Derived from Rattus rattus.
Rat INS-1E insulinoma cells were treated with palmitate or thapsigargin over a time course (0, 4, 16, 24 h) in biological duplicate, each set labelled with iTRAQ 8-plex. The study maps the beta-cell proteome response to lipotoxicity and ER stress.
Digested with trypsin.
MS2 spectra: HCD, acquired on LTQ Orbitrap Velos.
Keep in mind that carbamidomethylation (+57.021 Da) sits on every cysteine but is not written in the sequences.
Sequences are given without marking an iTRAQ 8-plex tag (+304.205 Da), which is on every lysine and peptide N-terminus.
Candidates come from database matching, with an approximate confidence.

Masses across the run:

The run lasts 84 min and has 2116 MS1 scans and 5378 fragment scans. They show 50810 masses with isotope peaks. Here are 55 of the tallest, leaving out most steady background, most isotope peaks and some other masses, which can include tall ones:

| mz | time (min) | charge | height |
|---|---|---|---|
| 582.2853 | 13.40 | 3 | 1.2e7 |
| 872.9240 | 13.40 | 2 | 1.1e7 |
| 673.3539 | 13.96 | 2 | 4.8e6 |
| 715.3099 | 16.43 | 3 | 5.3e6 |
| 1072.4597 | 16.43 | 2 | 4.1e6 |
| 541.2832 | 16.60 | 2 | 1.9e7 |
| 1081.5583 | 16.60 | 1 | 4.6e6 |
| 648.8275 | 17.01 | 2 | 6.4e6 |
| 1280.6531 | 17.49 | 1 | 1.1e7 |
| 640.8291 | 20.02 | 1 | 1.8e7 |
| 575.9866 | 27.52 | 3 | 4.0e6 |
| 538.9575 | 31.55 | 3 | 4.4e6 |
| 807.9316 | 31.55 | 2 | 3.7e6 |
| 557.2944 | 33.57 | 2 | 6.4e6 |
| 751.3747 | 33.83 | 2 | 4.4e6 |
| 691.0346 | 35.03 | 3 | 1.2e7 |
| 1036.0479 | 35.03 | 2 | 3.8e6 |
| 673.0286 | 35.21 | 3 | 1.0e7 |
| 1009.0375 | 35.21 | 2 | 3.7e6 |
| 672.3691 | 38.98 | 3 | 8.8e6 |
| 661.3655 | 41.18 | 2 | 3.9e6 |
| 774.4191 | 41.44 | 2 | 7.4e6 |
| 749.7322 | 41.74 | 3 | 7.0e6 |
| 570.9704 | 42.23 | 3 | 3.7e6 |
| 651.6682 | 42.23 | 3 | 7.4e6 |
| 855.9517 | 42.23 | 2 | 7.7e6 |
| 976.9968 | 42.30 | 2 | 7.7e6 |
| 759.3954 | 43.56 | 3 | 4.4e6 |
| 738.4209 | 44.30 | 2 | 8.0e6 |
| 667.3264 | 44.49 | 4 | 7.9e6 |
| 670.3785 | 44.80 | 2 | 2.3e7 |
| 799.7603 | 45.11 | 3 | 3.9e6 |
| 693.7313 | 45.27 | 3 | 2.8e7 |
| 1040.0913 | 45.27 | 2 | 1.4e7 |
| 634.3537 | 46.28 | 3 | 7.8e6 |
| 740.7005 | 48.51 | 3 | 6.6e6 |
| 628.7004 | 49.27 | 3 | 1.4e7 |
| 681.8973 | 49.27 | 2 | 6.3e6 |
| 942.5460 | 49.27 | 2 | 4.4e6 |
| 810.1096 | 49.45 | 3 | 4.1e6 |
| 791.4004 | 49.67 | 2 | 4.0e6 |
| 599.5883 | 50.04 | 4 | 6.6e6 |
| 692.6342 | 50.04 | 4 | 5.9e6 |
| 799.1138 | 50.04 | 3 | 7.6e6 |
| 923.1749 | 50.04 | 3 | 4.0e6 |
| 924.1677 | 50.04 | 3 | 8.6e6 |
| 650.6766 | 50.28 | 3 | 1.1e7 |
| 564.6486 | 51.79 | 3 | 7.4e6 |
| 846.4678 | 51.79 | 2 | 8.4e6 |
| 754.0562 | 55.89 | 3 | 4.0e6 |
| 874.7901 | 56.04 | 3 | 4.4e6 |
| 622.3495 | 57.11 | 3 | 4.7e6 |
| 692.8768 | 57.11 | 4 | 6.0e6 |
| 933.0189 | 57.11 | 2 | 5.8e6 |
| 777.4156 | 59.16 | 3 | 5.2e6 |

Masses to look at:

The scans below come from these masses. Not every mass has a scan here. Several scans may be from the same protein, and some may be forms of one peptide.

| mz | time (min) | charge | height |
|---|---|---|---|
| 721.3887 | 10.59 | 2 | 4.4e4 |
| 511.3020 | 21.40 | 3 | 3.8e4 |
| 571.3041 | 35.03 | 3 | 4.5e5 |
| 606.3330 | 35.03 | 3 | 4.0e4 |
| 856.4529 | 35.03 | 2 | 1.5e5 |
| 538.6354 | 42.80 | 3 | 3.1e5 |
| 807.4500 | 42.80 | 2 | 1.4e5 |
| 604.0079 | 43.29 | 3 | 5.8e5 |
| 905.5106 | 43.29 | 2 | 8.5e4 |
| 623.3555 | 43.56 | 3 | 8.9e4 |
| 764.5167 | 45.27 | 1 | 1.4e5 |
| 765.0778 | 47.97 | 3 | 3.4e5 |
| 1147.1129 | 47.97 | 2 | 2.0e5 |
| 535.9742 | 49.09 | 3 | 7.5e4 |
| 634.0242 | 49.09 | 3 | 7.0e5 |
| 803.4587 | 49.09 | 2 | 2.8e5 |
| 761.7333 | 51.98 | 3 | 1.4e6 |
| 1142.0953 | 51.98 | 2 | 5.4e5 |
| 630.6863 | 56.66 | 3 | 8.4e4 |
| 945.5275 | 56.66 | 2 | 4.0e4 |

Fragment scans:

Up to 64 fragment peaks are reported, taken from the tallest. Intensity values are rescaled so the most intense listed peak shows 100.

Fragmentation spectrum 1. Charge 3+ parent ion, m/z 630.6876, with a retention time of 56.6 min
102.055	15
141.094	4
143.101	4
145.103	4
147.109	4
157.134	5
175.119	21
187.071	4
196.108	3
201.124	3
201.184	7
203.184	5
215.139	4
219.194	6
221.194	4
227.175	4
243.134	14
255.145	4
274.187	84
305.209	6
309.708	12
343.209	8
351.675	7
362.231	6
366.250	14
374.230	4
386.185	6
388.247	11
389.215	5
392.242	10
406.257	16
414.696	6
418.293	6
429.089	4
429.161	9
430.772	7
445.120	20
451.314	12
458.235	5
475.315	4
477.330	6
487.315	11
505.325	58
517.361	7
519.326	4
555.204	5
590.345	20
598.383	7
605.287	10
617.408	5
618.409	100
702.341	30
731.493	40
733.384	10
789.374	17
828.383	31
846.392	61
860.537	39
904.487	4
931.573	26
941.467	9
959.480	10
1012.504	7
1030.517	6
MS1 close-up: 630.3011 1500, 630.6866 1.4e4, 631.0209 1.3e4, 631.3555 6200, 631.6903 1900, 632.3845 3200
Top hit: TVLLEALGSPSEDVR (99%)
Matched peaks: y1 (175.119) | y2 (274.187) | y3 (389.215) | y5 (605.287) | y6 (702.341) | y6++ (351.675) | y7 (789.374) | y8 (846.392) | y9 (959.480) | y10 (1030.517) | b1 (406.257) | b2 (505.325) | b3 (618.409) | b4 (731.493) | b5 (860.537) | b6 (931.573) | y7-H2O++ (386.185) | y8-H2O (828.383) | y8-H2O++ (414.696) | y9-H2O (941.467) | y10-H2O (1012.504) | b2-H2O (487.315) | a2 (477.330) | internal LE-CO (215.139) | internal LL (227.175) | internal LE (243.134) | internal PSED (429.161) | imm E (102.055) | tag ion (305.209)

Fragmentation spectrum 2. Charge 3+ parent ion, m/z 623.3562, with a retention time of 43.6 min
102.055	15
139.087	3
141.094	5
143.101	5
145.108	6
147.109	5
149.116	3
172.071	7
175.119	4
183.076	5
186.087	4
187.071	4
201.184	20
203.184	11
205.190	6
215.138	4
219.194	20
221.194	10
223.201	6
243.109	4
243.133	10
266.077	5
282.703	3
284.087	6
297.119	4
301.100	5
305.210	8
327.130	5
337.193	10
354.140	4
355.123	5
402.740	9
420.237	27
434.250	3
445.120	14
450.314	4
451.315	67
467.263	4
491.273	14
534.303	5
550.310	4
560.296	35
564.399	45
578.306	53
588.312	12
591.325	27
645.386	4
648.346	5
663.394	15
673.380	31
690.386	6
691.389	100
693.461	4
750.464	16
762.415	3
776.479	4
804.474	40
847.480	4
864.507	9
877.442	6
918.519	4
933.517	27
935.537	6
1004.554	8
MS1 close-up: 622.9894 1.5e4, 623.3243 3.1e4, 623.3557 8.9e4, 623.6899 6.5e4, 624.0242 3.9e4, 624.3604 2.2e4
Top hit: DASLIEANGELK (99%)
Matched peaks: y1 (451.315) | y2 (564.399) | y2++ (282.703) | y4 (750.464) | y5 (864.507) | y6 (935.537) | b1 (420.237) | b2 (491.273) | b3 (578.306) | b4 (691.389) | b5 (804.474) | b6 (933.517) | b7 (1004.554) | y5-NH3 (847.480) | y6-NH3 (918.519) | b3-H2O (560.296) | b4-H2O (673.380) | a3 (550.310) | a4 (663.394) | a5 (776.479) | internal NG (172.071) | internal AN (186.087) | internal GE (187.071) | internal IE-CO (215.138) | internal ANG (243.109) | internal IE (243.133) | imm E (102.055) | tag ion (305.210)

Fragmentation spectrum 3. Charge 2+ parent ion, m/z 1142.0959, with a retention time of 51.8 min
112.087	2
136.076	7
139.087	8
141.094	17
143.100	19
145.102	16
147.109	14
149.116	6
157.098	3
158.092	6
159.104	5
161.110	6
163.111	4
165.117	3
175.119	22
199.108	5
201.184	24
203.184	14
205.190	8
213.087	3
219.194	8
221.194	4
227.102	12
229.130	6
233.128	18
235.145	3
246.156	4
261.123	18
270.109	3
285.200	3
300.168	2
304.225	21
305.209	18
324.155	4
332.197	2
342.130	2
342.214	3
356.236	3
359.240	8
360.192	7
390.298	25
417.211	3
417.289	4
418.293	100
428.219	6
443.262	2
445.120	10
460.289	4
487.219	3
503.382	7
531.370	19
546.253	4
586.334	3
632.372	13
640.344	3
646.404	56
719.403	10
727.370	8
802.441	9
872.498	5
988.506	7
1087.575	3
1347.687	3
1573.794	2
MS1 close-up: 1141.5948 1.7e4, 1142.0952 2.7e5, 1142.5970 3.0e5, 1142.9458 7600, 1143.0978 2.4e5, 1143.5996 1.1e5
Top hit: LLDPEPYVGEM[Oxidation]STATLAR (99%)
Matched peaks: y1 (175.119) | y2 (246.156) | y3 (359.240) | y4 (460.289) | y6 (632.372) | y7 (719.403) | b1 (418.293) | b3 (646.404) | b5 (872.498) | y1-NH3 (158.092) | y2-NH3 (229.130) | y3-NH3 (342.214) | y4-NH3 (443.262) | y8-CH4SO (802.441) | y10-CH4SO (988.506) | y11-CH4SO (1087.575) | y13-CH4SO (1347.687) | y15-CH4SO (1573.794) | a1 (390.298) | a2 (503.382) | internal VG (157.098) | internal PE-CO (199.108) | internal DP (213.087) | internal PE (227.102) | internal PY-CO (233.128) | internal PY (261.123) | internal PEP (324.155) | internal DPE (342.130) | internal PYV (360.192) | internal PYVG (417.211) | internal PEPY (487.219) | internal PYVGE (546.253) | imm R-NH3 (112.087) | imm Y (136.076) | tag ion (305.209)

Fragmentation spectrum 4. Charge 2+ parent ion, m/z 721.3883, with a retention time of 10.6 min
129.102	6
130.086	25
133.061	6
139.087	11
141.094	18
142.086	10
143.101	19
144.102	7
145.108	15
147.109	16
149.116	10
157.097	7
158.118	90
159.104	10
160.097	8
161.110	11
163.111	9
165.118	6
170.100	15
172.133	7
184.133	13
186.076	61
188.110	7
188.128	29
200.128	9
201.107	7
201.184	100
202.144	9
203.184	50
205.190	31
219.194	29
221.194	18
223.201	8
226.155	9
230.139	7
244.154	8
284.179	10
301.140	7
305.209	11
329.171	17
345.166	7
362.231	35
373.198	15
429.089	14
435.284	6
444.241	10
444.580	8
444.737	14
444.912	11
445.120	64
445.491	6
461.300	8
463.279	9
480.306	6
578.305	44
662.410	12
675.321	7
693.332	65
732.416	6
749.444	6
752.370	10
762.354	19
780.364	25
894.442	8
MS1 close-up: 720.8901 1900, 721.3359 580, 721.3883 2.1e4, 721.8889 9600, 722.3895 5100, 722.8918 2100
Top hit: unknown

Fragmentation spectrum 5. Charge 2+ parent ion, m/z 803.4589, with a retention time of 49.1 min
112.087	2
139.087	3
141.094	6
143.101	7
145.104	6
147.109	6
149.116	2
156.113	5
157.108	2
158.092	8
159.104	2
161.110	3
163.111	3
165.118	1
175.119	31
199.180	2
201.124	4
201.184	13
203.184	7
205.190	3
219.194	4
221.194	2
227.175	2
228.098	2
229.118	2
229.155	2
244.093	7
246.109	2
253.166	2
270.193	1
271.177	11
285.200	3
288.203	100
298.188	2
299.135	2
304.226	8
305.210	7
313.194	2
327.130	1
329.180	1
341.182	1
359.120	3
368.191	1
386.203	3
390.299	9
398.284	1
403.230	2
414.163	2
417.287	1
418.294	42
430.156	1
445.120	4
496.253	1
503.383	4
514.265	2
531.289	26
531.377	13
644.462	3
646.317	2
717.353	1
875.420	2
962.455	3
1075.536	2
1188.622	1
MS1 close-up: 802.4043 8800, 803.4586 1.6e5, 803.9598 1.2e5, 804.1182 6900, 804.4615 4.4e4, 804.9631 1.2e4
Top hit: LLLSGTADGADLR (99%)
Matched peaks: y1 (175.119) | y2 (288.203) | y3 (403.230) | y5 (531.289) | y6 (646.317) | y7 (717.353) | y9 (875.420) | y10 (962.455) | y11 (1075.536) | y12 (1188.622) | b1 (418.294) | b2 (531.377) | b3 (644.462) | y1-H2O (157.108) | y1-NH3 (158.092) | y2-H2O (270.193) | y2-NH3 (271.177) | y3-NH3 (386.203) | y5-NH3 (514.265) | a1 (390.299) | a2 (503.383) | internal LL-CO (199.180) | internal LS (201.124) | internal LL (227.175) | internal SGT-H2O (228.098) | internal DL (229.118) | internal ADG (244.093) | internal SGT (246.109) | internal DGAD (359.120) | imm R-NH3 (112.087) | tag ion (305.210)

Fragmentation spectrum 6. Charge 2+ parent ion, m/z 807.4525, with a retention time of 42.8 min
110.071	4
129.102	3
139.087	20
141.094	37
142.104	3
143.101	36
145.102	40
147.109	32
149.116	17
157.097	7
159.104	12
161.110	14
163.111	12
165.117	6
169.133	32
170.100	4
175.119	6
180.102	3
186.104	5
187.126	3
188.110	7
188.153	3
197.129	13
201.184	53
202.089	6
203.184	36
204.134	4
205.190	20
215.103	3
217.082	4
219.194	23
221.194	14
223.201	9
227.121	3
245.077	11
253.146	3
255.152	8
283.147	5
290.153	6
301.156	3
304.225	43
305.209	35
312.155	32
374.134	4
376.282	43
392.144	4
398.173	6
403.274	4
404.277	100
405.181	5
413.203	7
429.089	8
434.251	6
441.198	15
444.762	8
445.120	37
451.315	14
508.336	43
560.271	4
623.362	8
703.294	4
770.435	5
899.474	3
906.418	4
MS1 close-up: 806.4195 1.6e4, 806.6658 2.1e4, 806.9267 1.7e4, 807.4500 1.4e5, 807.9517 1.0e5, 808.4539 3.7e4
Top hit: VPVDEFDGK (99%)
Matched peaks: y1 (451.315) | y2 (508.336) | y3 (623.362) | y4 (770.435) | y5 (899.474) | b1 (404.277) | a1 (376.282) | internal PVD (312.155) | internal DEF-H2O (374.134) | internal DEF (392.144) | internal PVDE (441.198) | internal PVDEFD (703.294) | tag ion (305.209)

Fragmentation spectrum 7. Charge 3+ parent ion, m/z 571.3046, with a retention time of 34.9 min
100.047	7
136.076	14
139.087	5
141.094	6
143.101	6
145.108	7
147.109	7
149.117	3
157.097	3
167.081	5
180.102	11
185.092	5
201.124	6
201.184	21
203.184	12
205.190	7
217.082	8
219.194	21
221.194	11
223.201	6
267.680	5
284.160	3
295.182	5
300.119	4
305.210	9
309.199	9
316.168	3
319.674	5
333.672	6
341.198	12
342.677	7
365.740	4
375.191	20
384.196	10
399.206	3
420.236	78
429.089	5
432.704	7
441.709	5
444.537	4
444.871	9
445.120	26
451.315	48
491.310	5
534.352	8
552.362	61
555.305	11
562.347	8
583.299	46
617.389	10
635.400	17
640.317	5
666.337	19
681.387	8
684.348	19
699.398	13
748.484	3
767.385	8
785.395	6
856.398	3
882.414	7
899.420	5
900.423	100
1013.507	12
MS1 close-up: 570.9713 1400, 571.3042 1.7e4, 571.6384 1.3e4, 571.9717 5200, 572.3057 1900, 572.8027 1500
Top hit: DYTTDLM[Oxidation]TK (99%)
Matched peaks: y1 (451.315) | y2 (552.362) | y3 (699.398) | b1 (420.236) | b2 (583.299) | b3 (684.348) | b4 (785.395) | b5 (900.423) | b6 (1013.507) | y2-H2O (534.352) | y2-H2O++ (267.680) | y3-CH4SO (635.400) | y3-H2O (681.387) | y3-H2O++ (341.198) | y4-CH4SO (748.484) | b3-H2O (666.337) | b4-H2O (767.385) | b5-H2O (882.414) | a2 (555.305) | internal TD (217.082) | imm Y (136.076) | tag ion (305.210)

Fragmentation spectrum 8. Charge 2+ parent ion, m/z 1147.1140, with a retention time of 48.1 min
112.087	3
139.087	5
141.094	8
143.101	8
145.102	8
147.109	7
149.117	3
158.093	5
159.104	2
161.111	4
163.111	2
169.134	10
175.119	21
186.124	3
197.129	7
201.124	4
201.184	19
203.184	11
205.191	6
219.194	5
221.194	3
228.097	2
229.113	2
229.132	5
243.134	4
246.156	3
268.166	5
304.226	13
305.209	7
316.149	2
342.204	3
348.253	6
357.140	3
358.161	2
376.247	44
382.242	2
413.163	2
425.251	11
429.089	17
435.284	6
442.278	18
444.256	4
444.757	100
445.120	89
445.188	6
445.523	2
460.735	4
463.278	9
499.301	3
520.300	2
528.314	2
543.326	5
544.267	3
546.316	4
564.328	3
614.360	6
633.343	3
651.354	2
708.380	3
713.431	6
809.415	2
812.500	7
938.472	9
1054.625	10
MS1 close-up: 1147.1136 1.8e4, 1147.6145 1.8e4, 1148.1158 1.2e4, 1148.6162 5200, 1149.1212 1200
Top hit: ASTSGTEVSDLEVVATPVAR (99%)
Matched peaks: y1 (175.119) | y2 (246.156) | y4 (442.278) | y5 (543.326) | y6 (614.360) | y7 (713.431) | y8 (812.500) | y10 (1054.625) | b1 (376.247) | b2 (463.278) | b3 (564.328) | b4 (651.354) | b5 (708.380) | b6 (809.415) | b7 (938.472) | y1-NH3 (158.093) | y2-NH3 (229.132) | y4-NH3 (425.251) | b3-H2O (546.316) | b4-H2O (633.343) | a1 (348.253) | a2 (435.284) | internal PVA (268.166) | internal EVS (316.149) | internal LEV (342.204) | internal DLE (358.161) | internal SDLE (445.188) | imm R-NH3 (112.087) | tag ion (305.209)

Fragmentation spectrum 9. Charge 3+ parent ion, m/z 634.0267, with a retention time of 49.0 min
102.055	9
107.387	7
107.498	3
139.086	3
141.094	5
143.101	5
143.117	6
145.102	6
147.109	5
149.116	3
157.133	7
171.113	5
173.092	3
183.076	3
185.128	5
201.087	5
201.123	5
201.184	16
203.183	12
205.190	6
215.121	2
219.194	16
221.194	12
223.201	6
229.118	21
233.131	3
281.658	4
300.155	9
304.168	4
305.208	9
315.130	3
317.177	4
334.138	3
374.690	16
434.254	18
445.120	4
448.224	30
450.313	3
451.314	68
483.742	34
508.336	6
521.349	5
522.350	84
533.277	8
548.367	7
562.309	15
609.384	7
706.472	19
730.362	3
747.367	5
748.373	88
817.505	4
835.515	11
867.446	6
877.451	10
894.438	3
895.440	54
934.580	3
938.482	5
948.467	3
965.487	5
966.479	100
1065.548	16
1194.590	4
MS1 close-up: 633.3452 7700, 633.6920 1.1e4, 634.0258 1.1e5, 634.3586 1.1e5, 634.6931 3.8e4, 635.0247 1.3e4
Top hit: EQADFAVEALAK (99%)
Matched peaks: y1 (451.314) | y2 (522.350) | y4 (706.472) | y5 (835.515) | y6 (934.580) | b1 (434.254) | b2 (562.309) | b4 (748.373) | b5 (895.440) | b6 (966.479) | b7 (1065.548) | b8 (1194.590) | y5-H2O (817.505) | b4-H2O (730.362) | b6-H2O (948.467) | a5 (867.446) | a6 (938.482) | internal AV-CO (143.117) | internal AL-CO (157.133) | internal AV (171.113) | internal EA-CO (173.092) | internal EA-H2O (183.076) | internal AL (185.128) | internal EA (201.087) | internal VE-CO (201.123) | internal VE (229.118) | internal AVE (300.155) | internal QAD (315.130) | internal ADF (334.138) | imm E (102.055) | tag ion (305.208)

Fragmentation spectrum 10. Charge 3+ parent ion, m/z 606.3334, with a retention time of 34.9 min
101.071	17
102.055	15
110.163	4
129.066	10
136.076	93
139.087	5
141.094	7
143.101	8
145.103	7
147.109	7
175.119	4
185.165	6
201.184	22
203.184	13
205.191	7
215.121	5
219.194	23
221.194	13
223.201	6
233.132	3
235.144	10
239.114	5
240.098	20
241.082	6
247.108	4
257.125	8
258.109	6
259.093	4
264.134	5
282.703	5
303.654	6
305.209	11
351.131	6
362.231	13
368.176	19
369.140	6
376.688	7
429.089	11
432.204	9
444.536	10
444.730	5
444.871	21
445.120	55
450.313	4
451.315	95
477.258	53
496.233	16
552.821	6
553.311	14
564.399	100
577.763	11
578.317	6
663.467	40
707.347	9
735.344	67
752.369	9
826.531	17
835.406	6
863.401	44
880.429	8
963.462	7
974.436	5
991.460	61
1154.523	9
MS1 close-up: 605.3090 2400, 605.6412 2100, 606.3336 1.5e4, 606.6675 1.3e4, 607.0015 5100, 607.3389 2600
Top hit: GDEEQQYVIK (99%)
Matched peaks: y1 (451.315) | y2 (564.399) | y2++ (282.703) | y3 (663.467) | y4 (826.531) | b1 (362.231) | b2 (477.258) | b4 (735.344) | b5 (863.401) | b6 (991.460) | b7 (1154.523) | b6-NH3 (974.436) | a4 (707.347) | a5 (835.406) | a6 (963.462) | internal EQ-H2O (240.098) | internal EE-H2O (241.082) | internal QQ (257.125) | internal EQ (258.109) | internal EE (259.093) | imm Q (101.071) | imm E (102.055) | imm Y (136.076) | tag ion (305.209)

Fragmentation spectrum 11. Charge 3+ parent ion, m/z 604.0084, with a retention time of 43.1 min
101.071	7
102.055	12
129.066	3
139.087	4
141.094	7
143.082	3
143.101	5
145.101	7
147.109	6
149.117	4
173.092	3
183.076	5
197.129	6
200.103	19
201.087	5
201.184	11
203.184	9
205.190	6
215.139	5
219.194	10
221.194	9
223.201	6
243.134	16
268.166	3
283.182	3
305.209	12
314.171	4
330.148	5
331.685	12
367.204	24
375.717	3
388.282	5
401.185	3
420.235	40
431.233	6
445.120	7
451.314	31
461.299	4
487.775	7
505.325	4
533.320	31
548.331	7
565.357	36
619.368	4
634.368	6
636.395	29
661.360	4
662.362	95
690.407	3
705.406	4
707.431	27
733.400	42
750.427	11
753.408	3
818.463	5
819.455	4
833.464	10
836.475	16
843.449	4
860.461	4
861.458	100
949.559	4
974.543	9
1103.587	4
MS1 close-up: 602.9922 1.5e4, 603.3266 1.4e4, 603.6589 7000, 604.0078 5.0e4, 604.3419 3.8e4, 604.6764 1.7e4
Top hit: DLEAQIEAANK (99%)
Matched peaks: y1 (451.314) | y2 (565.357) | y2++ (283.182) | y3 (636.395) | y4 (707.431) | y5 (836.475) | y6 (949.559) | b1 (420.235) | b2 (533.320) | b3 (662.362) | b4 (733.400) | b5 (861.458) | b6 (974.543) | b7 (1103.587) | y2-NH3 (548.331) | y3-NH3 (619.368) | y4-NH3 (690.407) | y5-H2O (818.463) | y5-NH3 (819.455) | b5-H2O (843.449) | a2 (505.325) | a3 (634.368) | a4 (705.406) | a5 (833.464) | internal AA (143.082) | internal EA-CO (173.092) | internal EA-H2O (183.076) | internal AQ (200.103) | internal EA (201.087) | internal LE-CO (215.139) | internal LE (243.134) | internal LEA (314.171) | imm Q (101.071) | imm E (102.055) | tag ion (305.209)

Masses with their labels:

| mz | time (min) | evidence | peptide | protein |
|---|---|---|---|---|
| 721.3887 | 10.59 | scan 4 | not assigned | - |
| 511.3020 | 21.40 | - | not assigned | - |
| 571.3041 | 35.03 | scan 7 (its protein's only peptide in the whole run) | DYTTDLM[Oxidation]TK | Grn (rests on one peptide) |
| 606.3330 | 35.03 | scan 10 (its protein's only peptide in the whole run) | GDEEQQYVIK | Zfp451 (rests on one peptide) |
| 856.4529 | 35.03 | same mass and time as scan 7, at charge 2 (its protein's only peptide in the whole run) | DYTTDLM[Oxidation]TK | Grn (rests on one peptide) |
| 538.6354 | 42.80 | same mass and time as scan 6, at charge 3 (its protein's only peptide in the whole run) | VPVDEFDGK | Ddx1 (rests on one peptide) |
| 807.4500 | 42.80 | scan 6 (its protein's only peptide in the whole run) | VPVDEFDGK | Ddx1 (rests on one peptide) |
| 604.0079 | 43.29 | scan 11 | DLEAQIEAANK | Myh10 |
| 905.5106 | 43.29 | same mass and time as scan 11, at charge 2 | DLEAQIEAANK | Myh10 |
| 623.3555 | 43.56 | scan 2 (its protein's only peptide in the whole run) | DASLIEANGELK | Tfdp1 (rests on one peptide) |
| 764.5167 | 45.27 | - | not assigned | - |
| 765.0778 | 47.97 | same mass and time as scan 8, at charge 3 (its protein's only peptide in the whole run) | ASTSGTEVSDLEVVATPVAR | Mrps30 (rests on one peptide) |
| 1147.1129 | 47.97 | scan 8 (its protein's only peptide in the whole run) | ASTSGTEVSDLEVVATPVAR | Mrps30 (rests on one peptide) |
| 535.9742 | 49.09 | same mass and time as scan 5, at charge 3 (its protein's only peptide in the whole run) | LLLSGTADGADLR | Ankrd17 (rests on one peptide) |
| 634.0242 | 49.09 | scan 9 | EQADFAVEALAK | Myh10 |
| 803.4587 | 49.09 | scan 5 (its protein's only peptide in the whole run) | LLLSGTADGADLR | Ankrd17 (rests on one peptide) |
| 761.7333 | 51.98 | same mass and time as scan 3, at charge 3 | LLDPEPYVGEM[Oxidation]STATLAR | Cand2 |
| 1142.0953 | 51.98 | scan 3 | LLDPEPYVGEM[Oxidation]STATLAR | Cand2 |
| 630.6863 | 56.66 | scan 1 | TVLLEALGSPSEDVR | Cand2 |
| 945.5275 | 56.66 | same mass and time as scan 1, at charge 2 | TVLLEALGSPSEDVR | Cand2 |

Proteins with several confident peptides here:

- Scans 1 and 3: 2 peptides of Cullin-associated NEDD8-dissociated protein 2 (Cand2, Q9R0L4, Rattus norvegicus). These scans cover residues 597-614 and 901-915 of its 1273 residues.
- Scans 9 and 11: 2 peptides of Myosin-10 (Myh10, Q9JLT0, Rattus norvegicus). These scans cover residues 415-426 and 1628-1638 of its 1976 residues.